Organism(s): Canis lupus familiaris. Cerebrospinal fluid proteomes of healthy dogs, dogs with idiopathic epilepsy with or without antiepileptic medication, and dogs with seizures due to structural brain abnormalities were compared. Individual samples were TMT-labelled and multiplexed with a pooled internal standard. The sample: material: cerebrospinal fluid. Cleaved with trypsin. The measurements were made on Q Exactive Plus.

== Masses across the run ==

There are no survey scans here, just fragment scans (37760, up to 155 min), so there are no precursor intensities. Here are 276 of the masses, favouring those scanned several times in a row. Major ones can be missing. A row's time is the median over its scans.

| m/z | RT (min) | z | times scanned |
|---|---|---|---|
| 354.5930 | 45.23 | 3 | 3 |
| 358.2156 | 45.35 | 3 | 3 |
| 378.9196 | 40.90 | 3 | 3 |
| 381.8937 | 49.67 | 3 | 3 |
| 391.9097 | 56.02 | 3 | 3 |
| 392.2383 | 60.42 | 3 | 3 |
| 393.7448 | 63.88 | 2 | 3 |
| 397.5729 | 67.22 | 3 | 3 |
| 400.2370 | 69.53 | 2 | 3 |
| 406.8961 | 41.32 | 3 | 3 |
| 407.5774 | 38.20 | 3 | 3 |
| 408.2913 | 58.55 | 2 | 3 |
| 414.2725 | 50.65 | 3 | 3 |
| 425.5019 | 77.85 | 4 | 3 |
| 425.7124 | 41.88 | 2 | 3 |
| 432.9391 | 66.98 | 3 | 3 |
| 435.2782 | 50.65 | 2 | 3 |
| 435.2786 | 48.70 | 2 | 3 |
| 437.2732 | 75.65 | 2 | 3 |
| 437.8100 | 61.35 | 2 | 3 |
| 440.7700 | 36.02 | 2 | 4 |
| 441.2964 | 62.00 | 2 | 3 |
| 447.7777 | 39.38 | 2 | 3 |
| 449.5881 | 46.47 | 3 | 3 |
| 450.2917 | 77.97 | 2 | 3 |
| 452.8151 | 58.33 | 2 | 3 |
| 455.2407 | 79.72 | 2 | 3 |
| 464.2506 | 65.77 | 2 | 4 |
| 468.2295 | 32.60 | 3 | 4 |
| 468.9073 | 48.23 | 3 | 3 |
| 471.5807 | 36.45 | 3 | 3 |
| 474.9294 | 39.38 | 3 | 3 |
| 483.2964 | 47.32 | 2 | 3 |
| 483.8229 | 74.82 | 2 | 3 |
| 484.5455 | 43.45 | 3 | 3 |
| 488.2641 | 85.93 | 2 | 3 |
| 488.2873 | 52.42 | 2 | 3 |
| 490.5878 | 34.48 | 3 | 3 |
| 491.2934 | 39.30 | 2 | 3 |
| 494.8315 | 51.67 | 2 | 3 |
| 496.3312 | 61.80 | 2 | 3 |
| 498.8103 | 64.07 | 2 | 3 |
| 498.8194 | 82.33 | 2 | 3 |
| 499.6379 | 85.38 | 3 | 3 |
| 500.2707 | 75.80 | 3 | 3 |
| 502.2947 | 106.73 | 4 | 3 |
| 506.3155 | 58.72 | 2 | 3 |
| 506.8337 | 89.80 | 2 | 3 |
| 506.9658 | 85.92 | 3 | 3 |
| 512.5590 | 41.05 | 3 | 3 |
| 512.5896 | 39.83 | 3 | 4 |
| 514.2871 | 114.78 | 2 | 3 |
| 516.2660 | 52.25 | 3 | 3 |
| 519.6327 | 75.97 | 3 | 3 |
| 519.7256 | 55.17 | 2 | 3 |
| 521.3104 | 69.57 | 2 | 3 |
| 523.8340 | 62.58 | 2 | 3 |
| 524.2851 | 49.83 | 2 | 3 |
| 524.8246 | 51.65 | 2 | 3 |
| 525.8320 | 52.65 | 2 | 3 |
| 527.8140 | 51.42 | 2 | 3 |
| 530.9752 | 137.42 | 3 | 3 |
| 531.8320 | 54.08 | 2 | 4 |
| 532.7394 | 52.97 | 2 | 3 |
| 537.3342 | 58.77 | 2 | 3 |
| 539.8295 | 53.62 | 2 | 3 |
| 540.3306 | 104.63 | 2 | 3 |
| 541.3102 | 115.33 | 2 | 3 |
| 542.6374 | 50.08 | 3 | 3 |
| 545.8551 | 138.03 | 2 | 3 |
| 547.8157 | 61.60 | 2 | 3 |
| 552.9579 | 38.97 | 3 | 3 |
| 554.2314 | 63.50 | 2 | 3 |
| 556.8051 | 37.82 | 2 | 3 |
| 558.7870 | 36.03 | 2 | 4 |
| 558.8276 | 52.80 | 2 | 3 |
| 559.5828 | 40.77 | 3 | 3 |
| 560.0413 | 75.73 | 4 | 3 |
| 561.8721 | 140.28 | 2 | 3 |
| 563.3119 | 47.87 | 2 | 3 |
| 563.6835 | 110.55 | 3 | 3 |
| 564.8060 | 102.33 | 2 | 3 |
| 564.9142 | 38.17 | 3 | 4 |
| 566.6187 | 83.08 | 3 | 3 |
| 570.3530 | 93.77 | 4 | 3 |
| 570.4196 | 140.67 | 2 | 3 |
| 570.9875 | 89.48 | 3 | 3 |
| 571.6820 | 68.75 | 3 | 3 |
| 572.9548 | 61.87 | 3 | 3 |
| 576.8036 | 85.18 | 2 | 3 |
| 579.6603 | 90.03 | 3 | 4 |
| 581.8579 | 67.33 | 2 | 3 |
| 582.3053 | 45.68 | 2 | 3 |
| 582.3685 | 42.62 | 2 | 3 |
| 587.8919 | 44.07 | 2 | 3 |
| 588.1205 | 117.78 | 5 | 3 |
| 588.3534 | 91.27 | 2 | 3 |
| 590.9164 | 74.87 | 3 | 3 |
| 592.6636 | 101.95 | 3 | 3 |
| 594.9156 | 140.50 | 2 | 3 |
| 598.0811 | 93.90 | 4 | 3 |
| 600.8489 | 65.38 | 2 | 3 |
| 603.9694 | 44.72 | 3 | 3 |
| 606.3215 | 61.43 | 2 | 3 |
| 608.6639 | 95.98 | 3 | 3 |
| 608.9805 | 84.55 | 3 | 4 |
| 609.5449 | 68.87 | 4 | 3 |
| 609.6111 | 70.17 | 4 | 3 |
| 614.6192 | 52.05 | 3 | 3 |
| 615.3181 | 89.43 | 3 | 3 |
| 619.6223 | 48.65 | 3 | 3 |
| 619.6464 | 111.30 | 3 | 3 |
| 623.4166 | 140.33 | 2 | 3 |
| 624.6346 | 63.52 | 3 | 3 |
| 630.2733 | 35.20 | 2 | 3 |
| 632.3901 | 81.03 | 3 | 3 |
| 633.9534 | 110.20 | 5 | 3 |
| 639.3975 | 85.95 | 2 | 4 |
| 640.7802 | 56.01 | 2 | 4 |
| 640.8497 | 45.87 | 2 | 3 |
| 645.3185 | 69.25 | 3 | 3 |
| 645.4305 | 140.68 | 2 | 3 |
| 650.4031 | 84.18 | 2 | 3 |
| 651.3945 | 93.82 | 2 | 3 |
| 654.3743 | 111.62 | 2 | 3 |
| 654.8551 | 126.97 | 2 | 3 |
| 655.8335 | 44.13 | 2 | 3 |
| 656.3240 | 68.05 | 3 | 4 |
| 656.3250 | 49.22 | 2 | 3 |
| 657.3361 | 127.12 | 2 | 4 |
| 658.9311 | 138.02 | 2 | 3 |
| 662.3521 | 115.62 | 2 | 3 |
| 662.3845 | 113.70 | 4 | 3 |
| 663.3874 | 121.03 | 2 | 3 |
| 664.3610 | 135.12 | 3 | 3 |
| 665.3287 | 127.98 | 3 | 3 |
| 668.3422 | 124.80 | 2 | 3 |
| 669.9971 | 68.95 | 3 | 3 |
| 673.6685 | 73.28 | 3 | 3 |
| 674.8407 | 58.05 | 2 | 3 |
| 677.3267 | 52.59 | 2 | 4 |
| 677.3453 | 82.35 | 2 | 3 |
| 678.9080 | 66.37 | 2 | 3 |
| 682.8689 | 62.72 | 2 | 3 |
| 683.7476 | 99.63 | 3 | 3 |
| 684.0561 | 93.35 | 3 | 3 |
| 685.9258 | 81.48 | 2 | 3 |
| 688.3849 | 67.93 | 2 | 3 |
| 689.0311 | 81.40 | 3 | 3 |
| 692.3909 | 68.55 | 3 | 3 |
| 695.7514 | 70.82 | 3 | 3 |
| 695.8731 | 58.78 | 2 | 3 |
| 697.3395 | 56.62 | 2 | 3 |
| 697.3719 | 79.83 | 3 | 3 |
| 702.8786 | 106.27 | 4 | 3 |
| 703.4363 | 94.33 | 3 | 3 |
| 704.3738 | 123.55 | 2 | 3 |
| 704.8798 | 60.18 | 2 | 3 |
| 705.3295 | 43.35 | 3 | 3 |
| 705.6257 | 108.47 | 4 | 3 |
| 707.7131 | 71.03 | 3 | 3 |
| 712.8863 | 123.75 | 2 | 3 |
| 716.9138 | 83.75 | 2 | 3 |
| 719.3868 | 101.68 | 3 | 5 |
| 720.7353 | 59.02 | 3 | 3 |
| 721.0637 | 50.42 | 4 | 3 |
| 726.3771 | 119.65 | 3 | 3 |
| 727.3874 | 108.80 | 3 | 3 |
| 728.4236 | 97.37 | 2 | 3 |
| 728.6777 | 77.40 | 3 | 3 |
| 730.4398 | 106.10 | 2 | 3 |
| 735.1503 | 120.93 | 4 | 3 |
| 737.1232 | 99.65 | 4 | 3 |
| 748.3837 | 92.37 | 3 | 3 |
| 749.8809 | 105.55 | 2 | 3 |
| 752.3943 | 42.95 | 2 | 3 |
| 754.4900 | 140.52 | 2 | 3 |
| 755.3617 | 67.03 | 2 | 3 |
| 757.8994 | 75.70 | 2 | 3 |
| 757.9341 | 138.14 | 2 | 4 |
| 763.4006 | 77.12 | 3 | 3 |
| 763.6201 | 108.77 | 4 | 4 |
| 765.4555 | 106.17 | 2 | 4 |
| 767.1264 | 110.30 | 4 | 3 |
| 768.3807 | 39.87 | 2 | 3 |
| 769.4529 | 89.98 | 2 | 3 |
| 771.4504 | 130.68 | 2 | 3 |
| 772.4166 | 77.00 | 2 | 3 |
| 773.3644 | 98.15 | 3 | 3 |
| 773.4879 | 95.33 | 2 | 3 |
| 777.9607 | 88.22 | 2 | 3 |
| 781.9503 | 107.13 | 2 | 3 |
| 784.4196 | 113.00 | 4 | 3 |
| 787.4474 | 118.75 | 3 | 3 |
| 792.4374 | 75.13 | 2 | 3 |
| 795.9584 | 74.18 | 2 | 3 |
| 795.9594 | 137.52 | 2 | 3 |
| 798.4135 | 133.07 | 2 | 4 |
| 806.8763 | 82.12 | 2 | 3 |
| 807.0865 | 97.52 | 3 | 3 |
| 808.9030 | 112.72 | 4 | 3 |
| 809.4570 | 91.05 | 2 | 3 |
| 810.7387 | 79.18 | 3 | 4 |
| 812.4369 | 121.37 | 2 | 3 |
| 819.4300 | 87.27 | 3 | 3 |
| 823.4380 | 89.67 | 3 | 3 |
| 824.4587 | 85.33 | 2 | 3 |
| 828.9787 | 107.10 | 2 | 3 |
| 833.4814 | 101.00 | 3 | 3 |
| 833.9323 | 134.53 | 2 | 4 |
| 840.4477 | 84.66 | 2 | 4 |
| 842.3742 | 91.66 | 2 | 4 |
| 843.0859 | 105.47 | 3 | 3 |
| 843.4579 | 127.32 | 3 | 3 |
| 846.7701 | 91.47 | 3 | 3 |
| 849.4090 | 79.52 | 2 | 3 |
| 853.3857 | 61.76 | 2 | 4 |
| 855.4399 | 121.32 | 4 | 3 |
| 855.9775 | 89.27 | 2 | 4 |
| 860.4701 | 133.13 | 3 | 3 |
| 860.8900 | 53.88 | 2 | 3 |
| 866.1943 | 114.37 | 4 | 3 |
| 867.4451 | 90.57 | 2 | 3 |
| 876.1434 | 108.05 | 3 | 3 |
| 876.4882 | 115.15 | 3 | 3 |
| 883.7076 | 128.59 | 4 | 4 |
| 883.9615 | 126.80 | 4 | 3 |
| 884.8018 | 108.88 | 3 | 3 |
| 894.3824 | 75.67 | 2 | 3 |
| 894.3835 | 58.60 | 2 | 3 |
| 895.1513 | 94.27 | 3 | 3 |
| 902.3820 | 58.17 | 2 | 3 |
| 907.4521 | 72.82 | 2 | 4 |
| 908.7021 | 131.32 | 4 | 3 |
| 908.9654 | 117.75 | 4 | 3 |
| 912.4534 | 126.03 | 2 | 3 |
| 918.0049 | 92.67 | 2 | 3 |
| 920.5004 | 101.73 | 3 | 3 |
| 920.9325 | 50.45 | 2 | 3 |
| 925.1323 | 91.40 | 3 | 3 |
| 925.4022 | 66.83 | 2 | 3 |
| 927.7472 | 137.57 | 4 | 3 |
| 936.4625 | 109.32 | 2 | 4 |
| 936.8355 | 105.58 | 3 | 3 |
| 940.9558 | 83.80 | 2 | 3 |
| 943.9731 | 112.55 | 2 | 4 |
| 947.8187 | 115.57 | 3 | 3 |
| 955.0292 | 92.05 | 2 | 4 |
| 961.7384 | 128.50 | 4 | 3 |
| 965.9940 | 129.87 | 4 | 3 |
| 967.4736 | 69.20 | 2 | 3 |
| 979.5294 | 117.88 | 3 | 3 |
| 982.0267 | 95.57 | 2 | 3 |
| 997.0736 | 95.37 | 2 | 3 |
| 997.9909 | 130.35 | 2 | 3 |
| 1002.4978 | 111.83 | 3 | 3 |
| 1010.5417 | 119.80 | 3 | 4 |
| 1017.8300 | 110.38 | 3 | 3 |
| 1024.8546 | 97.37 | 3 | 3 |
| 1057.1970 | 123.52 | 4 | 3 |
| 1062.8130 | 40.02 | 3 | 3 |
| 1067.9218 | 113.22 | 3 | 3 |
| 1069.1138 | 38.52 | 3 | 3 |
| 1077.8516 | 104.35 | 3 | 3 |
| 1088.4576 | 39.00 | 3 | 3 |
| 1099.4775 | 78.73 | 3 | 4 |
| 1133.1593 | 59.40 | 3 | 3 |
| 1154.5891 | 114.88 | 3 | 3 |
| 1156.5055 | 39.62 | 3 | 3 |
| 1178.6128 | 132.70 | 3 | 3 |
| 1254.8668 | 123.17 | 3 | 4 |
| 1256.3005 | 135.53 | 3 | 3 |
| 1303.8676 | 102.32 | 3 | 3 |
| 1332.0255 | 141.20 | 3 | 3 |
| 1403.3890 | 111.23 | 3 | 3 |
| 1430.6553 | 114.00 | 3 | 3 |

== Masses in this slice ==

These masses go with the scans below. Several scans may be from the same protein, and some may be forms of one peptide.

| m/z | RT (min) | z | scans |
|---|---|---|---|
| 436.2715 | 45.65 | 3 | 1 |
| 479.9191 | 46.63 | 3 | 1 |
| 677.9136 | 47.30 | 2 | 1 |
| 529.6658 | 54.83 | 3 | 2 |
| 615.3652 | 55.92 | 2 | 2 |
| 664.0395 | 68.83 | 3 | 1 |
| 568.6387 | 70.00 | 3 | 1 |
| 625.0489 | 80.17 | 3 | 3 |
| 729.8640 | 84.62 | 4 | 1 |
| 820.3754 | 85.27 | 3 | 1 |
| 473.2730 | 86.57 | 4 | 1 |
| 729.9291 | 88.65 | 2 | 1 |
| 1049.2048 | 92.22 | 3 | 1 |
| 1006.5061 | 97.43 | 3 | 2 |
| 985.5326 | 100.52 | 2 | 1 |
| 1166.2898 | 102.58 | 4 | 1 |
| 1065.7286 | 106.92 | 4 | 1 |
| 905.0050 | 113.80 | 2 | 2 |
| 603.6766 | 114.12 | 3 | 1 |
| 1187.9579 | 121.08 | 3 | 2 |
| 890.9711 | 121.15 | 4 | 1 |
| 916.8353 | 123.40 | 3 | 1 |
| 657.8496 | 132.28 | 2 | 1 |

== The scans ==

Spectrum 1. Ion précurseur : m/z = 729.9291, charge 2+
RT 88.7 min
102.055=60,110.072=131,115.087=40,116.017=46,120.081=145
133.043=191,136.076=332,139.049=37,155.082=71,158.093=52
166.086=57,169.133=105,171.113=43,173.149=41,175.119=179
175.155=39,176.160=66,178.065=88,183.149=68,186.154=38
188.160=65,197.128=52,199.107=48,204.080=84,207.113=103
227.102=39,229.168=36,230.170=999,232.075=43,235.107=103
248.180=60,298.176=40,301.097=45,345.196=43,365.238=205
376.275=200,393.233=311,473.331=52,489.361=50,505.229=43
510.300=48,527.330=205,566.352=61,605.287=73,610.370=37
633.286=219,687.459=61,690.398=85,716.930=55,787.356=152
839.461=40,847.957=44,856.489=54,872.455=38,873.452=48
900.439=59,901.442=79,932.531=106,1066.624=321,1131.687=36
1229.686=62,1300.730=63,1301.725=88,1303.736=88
What each peak is: E immonium 102.06 | Y immonium 136.08 | y1-NH3 158.09 | y1 175.12 | cleaved tag 230.17 | int. PLS 298.18 | a1 365.24 | b1 393.23 | y5-NH3 510.30 | y5 527.33 | b4 690.40 | y8-NH3 839.46 | y8 856.49 | b6 932.53 | y10 1066.62
Call: [TMT6plex]-YPLSIEPVGVR
Assignment confidence: confident
Other possibilities: none in contention

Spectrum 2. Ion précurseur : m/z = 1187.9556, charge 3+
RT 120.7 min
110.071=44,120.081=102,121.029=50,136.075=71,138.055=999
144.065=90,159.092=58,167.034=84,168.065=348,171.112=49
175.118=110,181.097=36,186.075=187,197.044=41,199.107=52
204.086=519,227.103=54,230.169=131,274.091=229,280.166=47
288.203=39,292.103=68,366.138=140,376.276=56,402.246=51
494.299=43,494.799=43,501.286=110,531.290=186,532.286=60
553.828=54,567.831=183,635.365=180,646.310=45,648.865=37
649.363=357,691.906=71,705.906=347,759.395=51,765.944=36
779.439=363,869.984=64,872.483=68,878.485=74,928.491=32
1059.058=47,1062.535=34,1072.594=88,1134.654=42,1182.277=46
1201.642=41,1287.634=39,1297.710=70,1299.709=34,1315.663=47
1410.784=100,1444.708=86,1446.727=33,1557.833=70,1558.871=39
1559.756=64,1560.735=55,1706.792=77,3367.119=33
What each peak is: F immonium 120.08 | Y immonium 136.08 | int. PT-CO 171.11 | y1 175.12 | int. PT-H2O 181.10 | int. PT 199.11 | cleaved tag 230.17 | y2 288.20 | y3 402.25 | b5^2+ 494.30 | b5^2+ 13C 494.80 | b3 501.29 | y4 531.29 | b6^2+ 567.83 | y5 646.31 | b7^2+ 649.36 | b8^2+ 705.91 | y6 759.40 | b9^2+ 779.44 | b11-NH3^2+ 869.98 | y7 872.48 | b11^2+ 878.49 | b14^2+ 1059.06 | y9 1072.59 | b6 1134.65 | y10 1201.64 | y21^2+ 1287.63 | b7 1297.71 | y11 1315.66 | b8 1410.78 | y12 1444.71 | y13 1559.76 | y14 1706.79
Call: [TMT6plex]-GVDK[TMT6plex]EFYLFPTVFDENESLLLDENIR with an M+1 precursor
Assignment confidence: confident
Other possibilities: none in contention

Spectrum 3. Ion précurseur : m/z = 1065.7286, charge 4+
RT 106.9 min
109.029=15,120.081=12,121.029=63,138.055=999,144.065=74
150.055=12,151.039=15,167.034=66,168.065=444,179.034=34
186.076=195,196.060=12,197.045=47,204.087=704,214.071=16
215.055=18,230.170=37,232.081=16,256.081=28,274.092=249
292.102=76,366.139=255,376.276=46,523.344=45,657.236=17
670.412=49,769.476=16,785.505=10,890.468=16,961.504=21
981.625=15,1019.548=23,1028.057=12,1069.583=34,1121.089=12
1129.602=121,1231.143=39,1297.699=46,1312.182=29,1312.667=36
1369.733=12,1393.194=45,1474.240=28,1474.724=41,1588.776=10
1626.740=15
What each peak is: F immonium 120.08 | ox HexNAc fragment 138.06 | ox HexNAc fragment 144.07 | ox HexNAc-2H2O 168.07 | ox HexNAc-H2O 186.08 | ox HexNAc 204.09 | cleaved tag 230.17 | ox NeuAc-H2O 274.09 | ox NeuAc 292.10 | ox HexHexNAc 366.14 | y1 376.28 | y2 523.34 | ox HexHexNAcNeuAc 657.24 | y3 670.41 | y4 769.48 | Y0^2+ 1028.06 | Y1^2+ 1129.60 | Y2^2+ 1231.14 | y10 1297.70 | Y4^2+ 1393.19
Call: [TMT6plex]-EN[Glycan:HexNAc4Hex5NeuAc2]LTAPGSASEVFFK[TMT6plex]
Assignment confidence: probable
Other possibilities: none in contention

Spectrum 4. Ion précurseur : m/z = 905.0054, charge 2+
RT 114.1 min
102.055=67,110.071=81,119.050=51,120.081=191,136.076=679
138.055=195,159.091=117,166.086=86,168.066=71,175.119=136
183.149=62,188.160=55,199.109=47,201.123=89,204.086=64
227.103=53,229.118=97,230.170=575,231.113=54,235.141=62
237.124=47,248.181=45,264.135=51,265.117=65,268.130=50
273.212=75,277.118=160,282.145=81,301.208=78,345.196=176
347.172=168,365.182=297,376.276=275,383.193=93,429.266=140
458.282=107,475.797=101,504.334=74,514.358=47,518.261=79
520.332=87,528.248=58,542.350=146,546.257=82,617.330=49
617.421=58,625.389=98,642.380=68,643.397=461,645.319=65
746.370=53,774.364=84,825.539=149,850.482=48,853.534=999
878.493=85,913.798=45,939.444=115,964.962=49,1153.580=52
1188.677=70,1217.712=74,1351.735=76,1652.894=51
What each peak is: Y immonium 136.08 | y1 175.12 | cleaved tag 230.17 | b1 345.20 | b2 458.28 | b6 878.49 | y11 1188.68 | y12 1351.74
Call: [TMT6plex]-DLYSGLIGTLIVC[Carbamidomethyl]R
Assignment confidence: probable
Other possibilities: none in contention

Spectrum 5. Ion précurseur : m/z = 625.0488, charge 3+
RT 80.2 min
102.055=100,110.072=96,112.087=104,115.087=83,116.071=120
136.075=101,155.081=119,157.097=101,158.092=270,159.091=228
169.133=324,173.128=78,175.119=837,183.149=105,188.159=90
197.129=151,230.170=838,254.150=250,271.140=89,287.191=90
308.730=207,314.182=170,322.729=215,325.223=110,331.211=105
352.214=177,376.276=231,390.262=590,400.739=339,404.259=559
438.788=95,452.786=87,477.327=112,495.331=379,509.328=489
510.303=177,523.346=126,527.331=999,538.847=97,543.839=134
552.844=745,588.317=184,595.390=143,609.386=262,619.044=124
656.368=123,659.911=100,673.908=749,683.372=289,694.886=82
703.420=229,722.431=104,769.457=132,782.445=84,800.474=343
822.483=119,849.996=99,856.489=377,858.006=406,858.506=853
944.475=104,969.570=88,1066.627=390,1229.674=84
Relative to scan 1, this peptide measures about 414.28 Da heavier. The peaks in common include that scan's y1, y5, y8 and y10.
What each peak is: E immonium 102.06 | R-NH3 immonium 112.09 | Y immonium 136.08 | int. VG 157.10 | y1-NH3 158.09 | int. PV-CO 169.13 | y1 175.12 | int. PV 197.13 | cleaved tag 230.17 | int. PVG 254.15 | b1 287.19 | y3-NH3 314.18 | b2^2+ 322.73 | y3 331.21 | b3^2+ 404.26 | b4^2+ 452.79 | b5^2+ 509.33 | y5-NH3 510.30 | y5 527.33 | b6-H2O^2+ 543.84 | b6^2+ 552.84 | b7^2+ 609.39 | p-H2O^3+ 619.04 | y6 656.37 | b8^2+ 673.91 | b9^2+ 722.43 | y7 769.46 | b11^2+ 800.47 | y8 856.49 | y9 969.57 | y10 1066.63 | y11 1229.67
Call: [TMT6plex]-GK[TMT6plex]YPLSIEPVGVR
Assignment confidence: confident
Other possibilities: none in contention

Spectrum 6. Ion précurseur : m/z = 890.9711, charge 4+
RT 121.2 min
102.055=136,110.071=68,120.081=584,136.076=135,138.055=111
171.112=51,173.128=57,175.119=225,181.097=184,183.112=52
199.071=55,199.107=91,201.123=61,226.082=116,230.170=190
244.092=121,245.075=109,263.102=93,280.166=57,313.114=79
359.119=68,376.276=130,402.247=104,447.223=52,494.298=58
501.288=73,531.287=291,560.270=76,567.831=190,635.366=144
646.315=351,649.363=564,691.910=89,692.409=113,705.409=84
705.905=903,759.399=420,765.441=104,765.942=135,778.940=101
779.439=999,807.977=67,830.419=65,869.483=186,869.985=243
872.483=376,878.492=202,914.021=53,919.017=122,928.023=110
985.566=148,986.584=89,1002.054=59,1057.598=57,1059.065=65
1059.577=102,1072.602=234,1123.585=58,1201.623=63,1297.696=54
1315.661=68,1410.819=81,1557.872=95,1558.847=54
What each peak is: E immonium 102.06 | F immonium 120.08 | Y immonium 136.08 | int. PT-CO 171.11 | int. TV-CO 173.13 | y1 175.12 | int. PT-H2O 181.10 | int. TV-H2O 183.11 | int. PT 199.11 | int. TV 201.12 | int. EN-H2O 226.08 | cleaved tag 230.17 | int. EN 244.09 | int. DE 245.08 | int. FD 263.10 | int. DEN 359.12 | y3 402.25 | b5^2+ 494.30 | b3 501.29 | y4 531.29 | int. PTVFD 560.27 | b6^2+ 567.83 | y5 646.32 | b7^2+ 649.36 | b8^2+ 705.91 | y6 759.40 | b9^2+ 779.44 | b11-H2O^2+ 869.48 | b11-H2O^2+ 13C 869.99 | y7 872.48 | b11^2+ 878.49 | b12-H2O^2+ 919.02 | b12^2+ 928.02 | y8 985.57 | b14^2+ 1059.07 | y9 1072.60 | b15^2+ 1123.59 | b9 1557.87
Call: [TMT6plex]-GVDK[TMT6plex]EFYLFPTVFDENESLLLDENIR
Assignment confidence: confident
Other possibilities: none in contention

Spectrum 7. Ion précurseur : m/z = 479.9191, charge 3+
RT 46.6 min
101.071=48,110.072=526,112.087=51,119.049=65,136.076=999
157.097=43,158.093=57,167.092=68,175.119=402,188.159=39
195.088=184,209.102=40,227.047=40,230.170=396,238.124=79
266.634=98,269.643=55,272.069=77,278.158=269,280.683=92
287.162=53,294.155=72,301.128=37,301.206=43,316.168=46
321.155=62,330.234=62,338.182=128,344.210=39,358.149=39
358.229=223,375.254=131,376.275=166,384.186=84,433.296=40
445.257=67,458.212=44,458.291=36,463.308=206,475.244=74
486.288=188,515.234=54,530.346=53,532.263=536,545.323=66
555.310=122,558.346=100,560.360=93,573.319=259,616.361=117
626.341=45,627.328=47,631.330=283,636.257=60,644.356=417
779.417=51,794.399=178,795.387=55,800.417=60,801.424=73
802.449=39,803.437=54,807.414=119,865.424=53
What each peak is: Q immonium 101.07 | H immonium 110.07 | R-NH3 immonium 112.09 | Y immonium 136.08 | int. VG 157.10 | y1-NH3 158.09 | int. GH-CO 167.09 | y1 175.12 | int. GH 195.09 | cleaved tag 230.17 | y3^2+ 238.12 | y4^2+ 266.63 | int. VGH 294.16 | int. HY 301.13 | y5^2+ 316.17 | y2-NH3 321.16 | a1 330.23 | y2 338.18 | int. GHY 358.15 | b1 358.23 | y3-NH3 458.21 | a2 458.29 | y3 475.24 | b2 486.29 | y4-NH3 515.23 | y4 532.26 | a3 545.32 | b3-H2O 555.31 | b3 573.32 | a4 616.36 | b4-H2O 626.34 | b4-NH3 627.33 | y5 631.33 | b4 644.36 | y6 794.40 | b5 807.41 | y7 865.42
Call: [TMT6plex]-QQSAYVGHYR
Assignment confidence: confident
Other possibilities: none in contention

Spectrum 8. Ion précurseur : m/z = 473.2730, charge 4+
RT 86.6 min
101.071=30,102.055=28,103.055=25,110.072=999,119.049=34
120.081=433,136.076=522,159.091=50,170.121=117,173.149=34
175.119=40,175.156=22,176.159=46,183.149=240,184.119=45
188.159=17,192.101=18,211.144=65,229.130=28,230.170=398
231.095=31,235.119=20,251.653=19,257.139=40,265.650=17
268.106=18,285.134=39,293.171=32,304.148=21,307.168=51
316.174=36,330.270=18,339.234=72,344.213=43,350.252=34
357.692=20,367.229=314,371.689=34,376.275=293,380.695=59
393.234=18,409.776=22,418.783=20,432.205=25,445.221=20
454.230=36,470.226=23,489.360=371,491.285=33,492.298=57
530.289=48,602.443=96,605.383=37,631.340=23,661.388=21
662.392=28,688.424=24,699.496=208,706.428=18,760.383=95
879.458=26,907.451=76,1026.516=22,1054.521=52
What each peak is: E immonium 102.06 | H immonium 110.07 | F immonium 120.08 | Y immonium 136.08 | int. PI-CO 183.15 | b1^2+ 184.12 | int. PI 211.14 | cleaved tag 230.17 | int. TE 231.10 | int. HP 235.12 | int. FH-CO 257.14 | b2^2+ 265.65 | int. FH 285.13 | b3-H2O^2+ 307.17 | b3^2+ 316.17 | a1 339.23 | y4^2+ 350.25 | b1 367.23 | b4-H2O^2+ 371.69 | y1 376.28 | b4^2+ 380.70 | y5^2+ 418.78 | int. FFH 432.21 | b5-H2O^2+ 445.22 | b5^2+ 454.23 | y2 489.36 | b2 530.29 | y3 602.44 | b3 631.34 | y4 699.50 | b4 760.38 | a5 879.46 | b5 907.45 | b6 1054.52
Call: [TMT6plex]-HYTEFFHPILK[TMT6plex]
Assignment confidence: confident
Other possibilities: none in contention

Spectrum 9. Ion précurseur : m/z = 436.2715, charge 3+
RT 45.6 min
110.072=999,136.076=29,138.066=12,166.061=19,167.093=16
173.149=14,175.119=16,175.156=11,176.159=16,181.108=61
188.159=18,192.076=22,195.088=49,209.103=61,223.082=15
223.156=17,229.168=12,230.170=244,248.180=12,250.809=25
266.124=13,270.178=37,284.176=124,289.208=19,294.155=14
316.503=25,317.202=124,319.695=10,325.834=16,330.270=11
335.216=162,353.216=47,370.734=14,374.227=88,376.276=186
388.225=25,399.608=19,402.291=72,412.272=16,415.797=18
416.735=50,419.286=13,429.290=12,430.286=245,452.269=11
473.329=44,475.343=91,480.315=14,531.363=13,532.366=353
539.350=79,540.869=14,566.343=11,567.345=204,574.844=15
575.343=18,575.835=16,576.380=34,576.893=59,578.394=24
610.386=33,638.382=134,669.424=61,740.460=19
What each peak is: H immonium 110.07 | int. HG-CO 167.09 | int. HA-CO 181.11 | int. HG 195.09 | int. HA 209.10 | cleaved tag 230.17 | int. AHG 266.12 | b3^2+ 284.18 | a1 289.21 | int. HGV 294.16 | b1 317.20 | b4^2+ 319.70 | y4^2+ 335.22 | y5^2+ 370.73 | y1 376.28 | b5^2+ 388.23 | a2 402.29 | b2-H2O 412.27 | b6^2+ 416.74 | b2 430.29 | y2 475.34 | y3 532.37 | a3 539.35 | b3 567.35 | a4 610.39 | b4 638.38 | y4 669.42 | y5 740.46
Call: [TMT6plex]-SIHAHGVK[TMT6plex]
Assignment confidence: confident
Other possibilities: none in contention

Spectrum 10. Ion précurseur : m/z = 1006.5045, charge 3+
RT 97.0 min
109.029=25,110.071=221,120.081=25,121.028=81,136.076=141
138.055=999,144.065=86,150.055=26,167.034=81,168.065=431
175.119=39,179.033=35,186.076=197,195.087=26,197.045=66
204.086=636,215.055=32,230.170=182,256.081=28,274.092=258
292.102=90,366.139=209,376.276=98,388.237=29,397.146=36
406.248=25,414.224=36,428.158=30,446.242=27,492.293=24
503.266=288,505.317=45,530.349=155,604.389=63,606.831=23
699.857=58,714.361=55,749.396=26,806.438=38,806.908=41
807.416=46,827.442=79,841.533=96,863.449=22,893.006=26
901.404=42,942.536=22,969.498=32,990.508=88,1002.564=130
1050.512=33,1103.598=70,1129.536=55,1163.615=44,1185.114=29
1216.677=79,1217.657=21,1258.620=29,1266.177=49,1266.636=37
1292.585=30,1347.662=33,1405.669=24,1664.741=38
What each peak is: ox HexNAc fragment 138.06 | ox HexNAc fragment 144.07 | ox HexNAc-2H2O 168.07 | ox HexNAc-H2O 186.08 | ox HexNAc 204.09 | cleaved tag 230.17 | ox HexHexNAc 366.14 | y1 376.28 | b2 446.24 | y3 530.35 | y6 841.53 | Y1^2+ 1002.56 | Y3^2+ 1185.11 | Y4^2+ 1266.18
Call: [TMT6plex]-TDNSTVIPTLPGK[TMT6plex] plus an N-glycan near 1216 Da; its composition is open
Assignment confidence: probable
Other possibilities: none in contention

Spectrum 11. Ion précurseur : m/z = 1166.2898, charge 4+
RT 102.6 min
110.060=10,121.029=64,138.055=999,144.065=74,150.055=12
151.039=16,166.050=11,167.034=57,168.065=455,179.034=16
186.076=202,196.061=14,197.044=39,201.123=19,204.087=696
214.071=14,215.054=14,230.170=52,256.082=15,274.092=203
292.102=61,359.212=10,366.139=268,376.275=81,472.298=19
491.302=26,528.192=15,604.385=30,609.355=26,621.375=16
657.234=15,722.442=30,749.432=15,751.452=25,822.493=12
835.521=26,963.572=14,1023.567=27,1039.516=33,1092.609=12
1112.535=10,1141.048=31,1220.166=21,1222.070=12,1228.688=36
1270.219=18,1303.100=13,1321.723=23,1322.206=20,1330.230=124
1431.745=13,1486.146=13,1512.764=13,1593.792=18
What each peak is: ox HexNAc fragment 138.06 | ox HexNAc fragment 144.07 | ox HexNAc-2H2O 168.07 | ox HexNAc-H2O 186.08 | ox HexNAc 204.09 | cleaved tag 230.17 | ox NeuAc-H2O 274.09 | ox NeuAc 292.10 | b1 359.21 | ox HexHexNAc 366.14 | y1 376.28 | b2 472.30 | y2 491.30 | ox Hex2HexNAc 528.19 | y3 604.39 | b3 609.36 | ox HexHexNAcNeuAc 657.23 | b4 722.44 | y4 751.45 | y5 822.49 | b5 835.52 | b6 963.57 | y7 1023.57 | b7 1092.61 | Y0^2+ 1228.69 | Y1^2+ 1330.23 | Y2^2+ 1431.75 | Y4^2+ 1593.79
Call: [TMT6plex]-ELHLLQEQN[Glycan:HexNAc4Hex5NeuAc2]VSNAFLDK[TMT6plex] with an M+1 precursor
Assignment confidence: probable
Other possibilities: none in contention

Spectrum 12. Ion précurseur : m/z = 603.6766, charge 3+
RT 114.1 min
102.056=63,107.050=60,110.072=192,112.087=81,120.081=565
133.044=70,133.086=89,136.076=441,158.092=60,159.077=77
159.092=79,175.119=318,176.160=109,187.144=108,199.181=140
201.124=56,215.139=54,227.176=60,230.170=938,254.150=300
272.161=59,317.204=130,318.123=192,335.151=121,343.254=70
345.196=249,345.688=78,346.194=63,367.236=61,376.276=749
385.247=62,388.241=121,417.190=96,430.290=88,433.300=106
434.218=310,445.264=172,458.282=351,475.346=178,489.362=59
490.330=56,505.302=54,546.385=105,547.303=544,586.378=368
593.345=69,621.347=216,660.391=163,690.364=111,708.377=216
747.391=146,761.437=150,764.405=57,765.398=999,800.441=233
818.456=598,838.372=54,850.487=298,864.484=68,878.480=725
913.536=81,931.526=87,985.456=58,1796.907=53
The same neutral mass as scan 4, in a different charge state and at about the same time. The peaks in common include that scan's b1, b2, b6 and y1.
What each peak is: R-NH3 immonium 112.09 | C(cam) immonium 133.04 | Y immonium 136.08 | y1-NH3 158.09 | int. GT 159.08 | y1 175.12 | int. TL-CO 187.14 | int. LI-CO 199.18 | int. TL 215.14 | int. LI 227.18 | cleaved tag 230.17 | int. IGT-H2O 254.15 | int. IGT 272.16 | a1 317.20 | y2-NH3 318.12 | y2 335.15 | b1 345.20 | int. LIGT 385.25 | y3-NH3 417.19 | a2 430.29 | y3 434.22 | b2 458.28 | y4 547.30 | a3 593.35 | b3 621.35 | y5 660.39 | b4-H2O 690.36 | b4 708.38 | b5-H2O 747.39 | y6 761.44 | b5 765.40 | y7-H2O 800.44 | y7 818.46 | a6 850.49 | b6 878.48 | y8-H2O 913.54
Call: [TMT6plex]-DLYSGLIGTLIVC[Carbamidomethyl]R
Assignment confidence: confident
Other possibilities: none in contention

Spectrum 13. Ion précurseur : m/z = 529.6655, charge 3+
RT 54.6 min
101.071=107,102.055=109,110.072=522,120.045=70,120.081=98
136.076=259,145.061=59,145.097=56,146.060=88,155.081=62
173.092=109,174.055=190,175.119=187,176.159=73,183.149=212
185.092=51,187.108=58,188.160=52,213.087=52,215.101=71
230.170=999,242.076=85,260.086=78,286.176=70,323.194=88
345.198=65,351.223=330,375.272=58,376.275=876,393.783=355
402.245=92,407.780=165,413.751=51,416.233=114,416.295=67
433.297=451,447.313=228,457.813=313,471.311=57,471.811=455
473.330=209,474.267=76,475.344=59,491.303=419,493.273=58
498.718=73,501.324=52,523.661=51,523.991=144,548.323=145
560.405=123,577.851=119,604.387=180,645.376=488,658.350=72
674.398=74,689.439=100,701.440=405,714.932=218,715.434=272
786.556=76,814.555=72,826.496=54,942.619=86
What each peak is: Q immonium 101.07 | cleaved tag 230.17 | y4^2+ 323.19 | y1 376.28 | b4^2+ 407.78 | y2 433.30 | b5^2+ 471.81 | p-H2O^3+ 523.66 | p-NH3^3+ 523.99 | y3 548.32 | b7^2+ 577.85 | y4 645.38 | a4 786.56 | b4 814.56 | b5 942.62
Call: [TMT6plex]-K[TMT6plex]GGLQPN[Deamidated]GK[TMT6plex]
Assignment confidence: confident
Other possibilities: none in contention

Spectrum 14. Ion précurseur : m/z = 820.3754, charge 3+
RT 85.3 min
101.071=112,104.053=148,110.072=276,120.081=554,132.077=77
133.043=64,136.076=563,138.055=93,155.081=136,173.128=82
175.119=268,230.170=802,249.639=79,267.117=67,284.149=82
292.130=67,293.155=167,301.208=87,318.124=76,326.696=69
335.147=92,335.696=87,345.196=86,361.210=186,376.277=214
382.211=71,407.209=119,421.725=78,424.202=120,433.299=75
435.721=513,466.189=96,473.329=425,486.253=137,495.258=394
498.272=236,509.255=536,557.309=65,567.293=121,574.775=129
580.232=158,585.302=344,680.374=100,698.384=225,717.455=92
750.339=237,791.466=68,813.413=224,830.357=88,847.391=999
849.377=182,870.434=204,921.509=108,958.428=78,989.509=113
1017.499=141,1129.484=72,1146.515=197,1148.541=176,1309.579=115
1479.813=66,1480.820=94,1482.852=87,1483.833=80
What each peak is: Q immonium 101.07 | M immonium 104.05 | H immonium 110.07 | F immonium 120.08 | C(cam) immonium 133.04 | Y immonium 136.08 | int. PG 155.08 | y1 175.12 | cleaved tag 230.17 | b2^2+ 249.64 | b3-H2O^2+ 284.15 | b3^2+ 293.16 | y2-NH3 318.12 | y2 335.15 | b1 361.21 | int. PGLN 382.21 | b5^2+ 407.21 | y7^2+ 424.20 | b6^2+ 435.72 | y3 466.19 | b2 498.27 | b7^2+ 509.26 | a3 557.31 | b3-H2O 567.29 | b8^2+ 574.78 | y4 580.23 | b3 585.30 | b4-H2O 680.37 | b4 698.38 | y6 750.34 | b5 813.41 | y7-NH3 830.36 | y7 847.39 | b6 870.43 | y8-NH3 958.43 | a7 989.51 | b7 1017.50 | y10-NH3 1129.48 | y10 1146.52 | b8 1148.54 | y11 1309.58
Call: [TMT6plex]-MHSIN[Deamidated]GFMYGNQPGLNMC[Carbamidomethyl]R with an M+2 precursor
Assignment confidence: probable
Other possibilities: none in contention

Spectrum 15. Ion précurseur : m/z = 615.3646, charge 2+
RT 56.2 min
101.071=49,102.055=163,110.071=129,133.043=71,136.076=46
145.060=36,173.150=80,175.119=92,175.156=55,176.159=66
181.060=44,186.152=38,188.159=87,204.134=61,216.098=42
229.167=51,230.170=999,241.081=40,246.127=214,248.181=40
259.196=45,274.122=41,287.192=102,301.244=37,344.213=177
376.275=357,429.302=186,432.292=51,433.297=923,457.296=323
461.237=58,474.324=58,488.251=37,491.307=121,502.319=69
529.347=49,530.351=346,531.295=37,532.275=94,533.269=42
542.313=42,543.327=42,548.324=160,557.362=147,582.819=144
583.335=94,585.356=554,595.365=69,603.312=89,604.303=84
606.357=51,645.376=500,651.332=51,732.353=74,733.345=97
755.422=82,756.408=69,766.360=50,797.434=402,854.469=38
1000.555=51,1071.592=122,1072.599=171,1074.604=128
Against scan 13, the neutral mass is about 357.26 Da lighter. The peaks in common include scan 13's y1, y2, y3 and y4. Moved by the same mass: scan 13's b4 to 457.30 (b3 here), b5 to 585.36 (b4 here).
What each peak is: Q immonium 101.07 | cleaved tag 230.17 | a1 259.20 | b1 287.19 | b2 344.21 | y1 376.28 | a3 429.30 | y2 433.30 | b3 457.30 | y3-NH3 531.30 | y3 548.32 | a4 557.36 | b4 585.36 | p-H2O^2+ 606.36 | y4 645.38 | y5-NH3 756.41 | b6 797.43
Call: [TMT6plex]-GGLQPN[Deamidated]GK[TMT6plex]
Assignment confidence: confident
Other possibilities: none in contention

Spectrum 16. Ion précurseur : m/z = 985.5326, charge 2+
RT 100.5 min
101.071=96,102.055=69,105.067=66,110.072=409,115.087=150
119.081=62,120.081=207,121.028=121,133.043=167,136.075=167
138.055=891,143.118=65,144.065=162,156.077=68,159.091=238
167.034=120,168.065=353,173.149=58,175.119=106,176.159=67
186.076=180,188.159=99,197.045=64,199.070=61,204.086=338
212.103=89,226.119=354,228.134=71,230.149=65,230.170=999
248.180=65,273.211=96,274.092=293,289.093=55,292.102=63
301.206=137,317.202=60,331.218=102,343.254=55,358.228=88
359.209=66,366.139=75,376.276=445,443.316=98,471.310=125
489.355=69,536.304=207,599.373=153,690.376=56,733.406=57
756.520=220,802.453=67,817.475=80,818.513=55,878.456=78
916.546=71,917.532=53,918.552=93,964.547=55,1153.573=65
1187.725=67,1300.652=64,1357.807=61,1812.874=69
What each peak is: Q immonium 101.07 | F immonium 120.08 | C(cam) immonium 133.04 | cleaved tag 230.17 | a1 273.21 | b1 301.21 | b2 358.23 | y1 376.28 | a3 443.32 | b3 471.31 | y2 536.30 | b4 599.37 | b6 817.48 | y5 878.46 | b7 964.55 | y7 1153.57 | y8 1300.65
Call: [TMT6plex]-AGLQAFFQVQDC[Carbamidomethyl]K[TMT6plex]
Assignment confidence: confident
Other possibilities: none in contention

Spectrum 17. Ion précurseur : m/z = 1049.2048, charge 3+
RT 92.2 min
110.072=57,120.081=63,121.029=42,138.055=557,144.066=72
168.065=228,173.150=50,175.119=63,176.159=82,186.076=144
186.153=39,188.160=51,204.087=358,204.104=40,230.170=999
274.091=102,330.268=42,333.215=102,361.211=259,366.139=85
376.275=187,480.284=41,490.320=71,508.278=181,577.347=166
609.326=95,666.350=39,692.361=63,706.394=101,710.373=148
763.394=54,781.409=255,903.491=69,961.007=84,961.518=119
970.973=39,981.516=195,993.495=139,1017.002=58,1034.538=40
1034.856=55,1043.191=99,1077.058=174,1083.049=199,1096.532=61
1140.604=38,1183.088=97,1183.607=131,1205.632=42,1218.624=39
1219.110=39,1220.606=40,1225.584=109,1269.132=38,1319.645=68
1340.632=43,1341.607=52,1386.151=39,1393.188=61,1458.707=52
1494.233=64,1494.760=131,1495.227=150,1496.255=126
What each peak is: F immonium 120.08 | cleaved tag 230.17 | a1 333.22 | b1 361.21 | y1 376.28 | a2 480.28 | y2 490.32 | b2 508.28 | y3 577.35 | b3 609.33 | b4-H2O 692.36 | y4 706.39 | b4 710.37 | b5-H2O 763.39 | b5 781.41 | b12^2+ 903.49 | b13^2+ 961.01 | y12^2+ 970.97 | y6 981.52 | b7 993.50 | b14-NH3^2+ 1017.00 | p-H2O^3+ 1043.19 | y14^2+ 1077.06 | b15^2+ 1083.05 | y7 1096.53 | y16^2+ 1183.09 | b9 1205.63 | y17^2+ 1218.62 | b17^2+ 1220.61 | y8 1225.58 | y18^2+ 1269.13 | y19^2+ 1319.65 | y9 1340.63 | y20^2+ 1393.19
Call: [TMT6plex]-MFTTAPDLVNK[TMT6plex]EDEDFQESNK[TMT6plex]
Assignment confidence: confident
Other possibilities: none in contention

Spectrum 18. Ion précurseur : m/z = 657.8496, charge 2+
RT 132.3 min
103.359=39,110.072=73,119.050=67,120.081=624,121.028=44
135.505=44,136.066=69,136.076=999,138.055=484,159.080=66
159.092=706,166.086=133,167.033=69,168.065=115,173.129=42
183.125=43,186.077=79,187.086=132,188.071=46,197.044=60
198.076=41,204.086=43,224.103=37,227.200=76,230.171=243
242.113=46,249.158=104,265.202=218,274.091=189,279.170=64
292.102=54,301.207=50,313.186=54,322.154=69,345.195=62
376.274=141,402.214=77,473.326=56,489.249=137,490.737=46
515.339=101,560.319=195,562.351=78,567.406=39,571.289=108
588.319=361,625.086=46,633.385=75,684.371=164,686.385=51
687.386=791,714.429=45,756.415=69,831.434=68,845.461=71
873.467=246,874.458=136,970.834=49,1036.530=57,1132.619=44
What each peak is: F immonium 120.08 | Y immonium 136.08 | W immonium 159.09 | y1 166.09 | cleaved tag 230.17 | y2 279.17 | b2 402.21 | b3 489.25 | a4 560.32 | b4 588.32 | b5 687.39 | b6 873.47 | b7 1036.53
Call: [TMT6plex]-GDSVVWYLF
Assignment confidence: confident
Other possibilities: none in contention

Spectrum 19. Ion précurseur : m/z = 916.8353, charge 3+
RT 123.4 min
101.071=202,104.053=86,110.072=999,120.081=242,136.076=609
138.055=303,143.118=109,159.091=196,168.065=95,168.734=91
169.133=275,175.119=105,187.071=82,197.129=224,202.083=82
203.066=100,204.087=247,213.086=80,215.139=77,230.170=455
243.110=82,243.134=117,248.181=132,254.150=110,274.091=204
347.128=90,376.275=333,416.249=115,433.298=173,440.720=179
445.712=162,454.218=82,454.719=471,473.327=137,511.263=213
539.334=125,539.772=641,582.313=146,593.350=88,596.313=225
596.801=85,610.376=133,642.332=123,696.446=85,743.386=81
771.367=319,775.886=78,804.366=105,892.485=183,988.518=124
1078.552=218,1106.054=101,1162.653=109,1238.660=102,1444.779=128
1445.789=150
What each peak is: H immonium 110.07 | F immonium 120.08 | W immonium 159.09 | int. PV-CO 169.13 | y1 175.12 | int. PV 197.13 | int. TI 215.14 | cleaved tag 230.17 | int. GPV 254.15 | b6-H2O^2+ 445.71 | b6^2+ 454.72 | b7^2+ 511.26 | b8^2+ 539.77 | y5 593.35 | b9^2+ 596.31 | b4 642.33 | b5 771.37 | y8 892.49 | b8 1078.55 | y13 1444.78 | y13 13C 1445.79
Call: [TMT6plex]-GPEEEHLGILGPVIWAEVGFTIR
Assignment confidence: probable
Other possibilities: none in contention

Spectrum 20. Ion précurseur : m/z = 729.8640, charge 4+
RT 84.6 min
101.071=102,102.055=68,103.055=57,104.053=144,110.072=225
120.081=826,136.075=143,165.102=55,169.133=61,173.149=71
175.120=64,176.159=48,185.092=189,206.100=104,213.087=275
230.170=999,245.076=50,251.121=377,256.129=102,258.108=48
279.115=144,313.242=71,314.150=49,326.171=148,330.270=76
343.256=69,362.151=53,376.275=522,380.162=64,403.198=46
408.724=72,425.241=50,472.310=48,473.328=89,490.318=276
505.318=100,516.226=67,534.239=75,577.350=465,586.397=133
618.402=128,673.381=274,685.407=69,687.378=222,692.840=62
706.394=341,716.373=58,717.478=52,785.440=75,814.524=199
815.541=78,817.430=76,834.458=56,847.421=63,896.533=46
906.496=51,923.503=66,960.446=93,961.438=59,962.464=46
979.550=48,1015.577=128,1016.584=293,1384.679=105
Against scan 17, this peptide measures about 229.17 Da lighter. Recurring here: that scan's y1, y2, y3 and y4. Shifted by that mass: scan 17's b2 to 279.12, b3 to 380.16.
What each peak is: Q immonium 101.07 | E immonium 102.06 | M immonium 104.05 | F immonium 120.08 | cleaved tag 230.17 | a2 251.12 | b2 279.12 | int. PDL 326.17 | b3-H2O 362.15 | y1 376.28 | b3 380.16 | y5-H2O^2+ 408.72 | int. PDLV 425.24 | y2-H2O 472.31 | y2 490.32 | b5-H2O 534.24 | y3 577.35 | y4 706.39 | int. NK[TMT6plex]ED 716.37 | y5-NH3 817.43 | y5 834.46 | y12-NH3^2+ 962.46 | y20-NH3^2+ 1384.68
Call: MFTTAPDLVNK[TMT6plex]EDEDFQESNK[TMT6plex]
Assignment confidence: probable
Other possibilities: none in contention

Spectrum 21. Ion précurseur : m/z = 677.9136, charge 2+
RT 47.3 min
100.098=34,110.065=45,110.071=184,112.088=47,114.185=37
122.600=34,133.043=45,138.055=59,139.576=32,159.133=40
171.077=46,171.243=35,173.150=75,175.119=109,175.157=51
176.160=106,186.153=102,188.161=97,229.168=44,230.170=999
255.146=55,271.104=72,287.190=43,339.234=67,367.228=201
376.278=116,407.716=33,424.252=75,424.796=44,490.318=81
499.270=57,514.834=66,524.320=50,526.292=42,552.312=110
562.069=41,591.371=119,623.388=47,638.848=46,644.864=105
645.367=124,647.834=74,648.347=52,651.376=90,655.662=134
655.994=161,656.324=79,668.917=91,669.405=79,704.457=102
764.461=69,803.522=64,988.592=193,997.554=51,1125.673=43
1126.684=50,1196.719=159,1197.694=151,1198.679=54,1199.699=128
What each peak is: H immonium 110.07 | cleaved tag 230.17 | a1 339.23 | b1 367.23 | y1 376.28 | b2 424.25 | y2 490.32 | a3 524.32 | b3 552.31 | y3 591.37 | a4 623.39 | b4 651.38 | p-H2O^2+ 668.92 | p-NH3^2+ 669.41 | y4 704.46 | b5 764.46 | y5 803.52 | y7 988.59
Call: [TMT6plex]-HGQVLTNK[TMT6plex]
Assignment confidence: confident
Other possibilities: none in contention

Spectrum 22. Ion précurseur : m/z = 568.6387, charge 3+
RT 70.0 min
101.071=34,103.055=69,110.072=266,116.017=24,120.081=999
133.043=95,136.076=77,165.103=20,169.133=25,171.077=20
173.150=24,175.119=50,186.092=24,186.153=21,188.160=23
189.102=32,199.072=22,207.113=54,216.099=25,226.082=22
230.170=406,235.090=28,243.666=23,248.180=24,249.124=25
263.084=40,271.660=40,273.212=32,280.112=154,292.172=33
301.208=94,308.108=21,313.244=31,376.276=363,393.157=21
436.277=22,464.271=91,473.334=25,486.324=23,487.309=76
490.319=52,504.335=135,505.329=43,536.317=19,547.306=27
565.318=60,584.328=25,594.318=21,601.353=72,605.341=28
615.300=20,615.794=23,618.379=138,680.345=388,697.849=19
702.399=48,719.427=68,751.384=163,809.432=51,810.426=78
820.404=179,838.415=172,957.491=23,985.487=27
What each peak is: Q immonium 101.07 | F immonium 120.08 | Y immonium 136.08 | int. TN 216.10 | cleaved tag 230.17 | int. FT 249.12 | a1 273.21 | b1 301.21 | y1 376.28 | a2 436.28 | b2 464.27 | y2-H2O 486.32 | y2-NH3 487.31 | y2 504.34 | b3-H2O 547.31 | b3 565.32 | y3-NH3 601.35 | y3 618.38 | b4 680.35 | y4-NH3 702.40 | y4 719.43 | b5 751.38 | a6 810.43 | b6-H2O 820.40 | b6 838.42 | a7 957.49 | b7 985.49
Call: [TMT6plex]-AYTDASFTNQK[TMT6plex]
Assignment confidence: confident
Other possibilities: none in contention

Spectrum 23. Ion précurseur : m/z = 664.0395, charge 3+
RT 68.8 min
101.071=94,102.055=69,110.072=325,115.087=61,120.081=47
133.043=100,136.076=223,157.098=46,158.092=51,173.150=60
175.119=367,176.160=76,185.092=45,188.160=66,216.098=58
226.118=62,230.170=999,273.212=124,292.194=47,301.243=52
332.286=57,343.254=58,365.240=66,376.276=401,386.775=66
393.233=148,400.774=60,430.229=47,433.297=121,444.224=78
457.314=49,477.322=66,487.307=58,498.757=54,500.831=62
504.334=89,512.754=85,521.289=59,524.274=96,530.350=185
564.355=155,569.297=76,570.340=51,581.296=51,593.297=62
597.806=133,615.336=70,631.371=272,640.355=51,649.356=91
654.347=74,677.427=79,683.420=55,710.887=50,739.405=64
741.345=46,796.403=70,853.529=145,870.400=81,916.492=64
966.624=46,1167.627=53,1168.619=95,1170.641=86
What each peak is: Q immonium 101.07 | E immonium 102.06 | H immonium 110.07 | y1-NH3 158.09 | y1 175.12 | cleaved tag 230.17 | b5^2+ 444.22 | b6^2+ 512.75 | b7^2+ 569.30 | y5 570.34 | b8^2+ 597.81 | b9^2+ 654.35 | y6 683.42 | b10^2+ 710.89 | b11^2+ 739.41 | y8 853.53 | y9 966.62
Call: [TMT6plex]-ENREEHLGILGPQLR
Assignment confidence: confident
Other possibilities: none in contention

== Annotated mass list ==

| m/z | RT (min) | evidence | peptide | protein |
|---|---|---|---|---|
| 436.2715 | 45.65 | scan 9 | [TMT6plex]-SIHAHGVK[TMT6plex] | Ceruloplasmin (A0A8C0S5L9) |
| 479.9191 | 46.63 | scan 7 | [TMT6plex]-QQSAYVGHYR | Ceruloplasmin (A0A8C0S5L9) |
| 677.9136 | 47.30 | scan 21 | [TMT6plex]-HGQVLTNK[TMT6plex] | Ceruloplasmin (A0A8C0S5L9) |
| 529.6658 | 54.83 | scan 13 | [TMT6plex]-K[TMT6plex]GGLQPN[Deamidated]GK[TMT6plex] | Ceruloplasmin (A0A8C0S5L9) |
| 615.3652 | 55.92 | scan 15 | [TMT6plex]-GGLQPN[Deamidated]GK[TMT6plex] | Ceruloplasmin (A0A8C0S5L9) |
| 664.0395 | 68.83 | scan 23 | [TMT6plex]-ENREEHLGILGPQLR | Ceruloplasmin (A0A8C0S5L9) |
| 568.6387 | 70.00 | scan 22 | [TMT6plex]-AYTDASFTNQK[TMT6plex] | Ceruloplasmin (A0A8C0S5L9) |
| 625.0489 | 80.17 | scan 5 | [TMT6plex]-GK[TMT6plex]YPLSIEPVGVR | Ceruloplasmin (A0A8C0S5L9) |
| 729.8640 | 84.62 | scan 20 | MFTTAPDLVNK[TMT6plex]EDEDFQESNK[TMT6plex] | Ceruloplasmin (A0A8C0S5L9) |
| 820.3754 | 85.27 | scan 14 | [TMT6plex]-MHSIN[Deamidated]GFMYGNQPGLNMC[Carbamidomethyl]R with an M+2 precursor | Ceruloplasmin (A0A8C0S5L9) |
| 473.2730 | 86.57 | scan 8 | [TMT6plex]-HYTEFFHPILK[TMT6plex] | Ceruloplasmin (A0A8C0S5L9) |
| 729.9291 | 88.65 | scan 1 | [TMT6plex]-YPLSIEPVGVR | Ceruloplasmin (A0A8C0S5L9) |
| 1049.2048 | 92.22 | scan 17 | [TMT6plex]-MFTTAPDLVNK[TMT6plex]EDEDFQESNK[TMT6plex] | Ceruloplasmin (A0A8C0S5L9) |
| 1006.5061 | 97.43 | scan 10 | [TMT6plex]-TDNSTVIPTLPGK[TMT6plex] carrying about 1216 Da of N-glycan of unsettled composition | Ceruloplasmin (A0A8C0S5L9) |
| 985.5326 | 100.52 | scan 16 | [TMT6plex]-AGLQAFFQVQDC[Carbamidomethyl]K[TMT6plex] | Ceruloplasmin (A0A8C0S5L9) |
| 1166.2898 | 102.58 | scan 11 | [TMT6plex]-ELHLLQEQN[Glycan:HexNAc4Hex5NeuAc2]VSNAFLDK[TMT6plex] with an M+1 precursor | Ceruloplasmin (A0A8C0S5L9) |
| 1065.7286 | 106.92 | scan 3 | [TMT6plex]-EN[Glycan:HexNAc4Hex5NeuAc2]LTAPGSASEVFFK[TMT6plex] | Ceruloplasmin (A0A8C0S5L9) |
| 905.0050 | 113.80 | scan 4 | [TMT6plex]-DLYSGLIGTLIVC[Carbamidomethyl]R | Ceruloplasmin (A0A8C0S5L9) |
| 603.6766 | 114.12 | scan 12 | [TMT6plex]-DLYSGLIGTLIVC[Carbamidomethyl]R | Ceruloplasmin (A0A8C0S5L9) |
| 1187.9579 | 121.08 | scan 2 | [TMT6plex]-GVDK[TMT6plex]EFYLFPTVFDENESLLLDENIR with an M+1 precursor | Ceruloplasmin (A0A8C0S5L9) |
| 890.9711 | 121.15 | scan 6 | [TMT6plex]-GVDK[TMT6plex]EFYLFPTVFDENESLLLDENIR | Ceruloplasmin (A0A8C0S5L9) |
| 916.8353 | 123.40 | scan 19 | [TMT6plex]-GPEEEHLGILGPVIWAEVGFTIR | Ceruloplasmin (A0A8C0S5L9) |
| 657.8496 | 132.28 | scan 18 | [TMT6plex]-GDSVVWYLF | Ceruloplasmin (A0A8C0S5L9) |

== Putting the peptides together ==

- Scans 1, 2, 3, 4, 5, 6, 7, 8, 9, 10, 11, 12, 13, 14, 15, 16, 17, 18, 19, 20, 21, 22 and 23: 20 peptides of Ceruloplasmin (CP, A0A8C0S5L9). These scans cover residues 300-307, 346-358, 396-410, 427-437, 440-462, 469-481, 562-570, 573-647, 720-729, 754-770, 799-813, 833-853, 888-901 and 903-913 of its 1094 residues.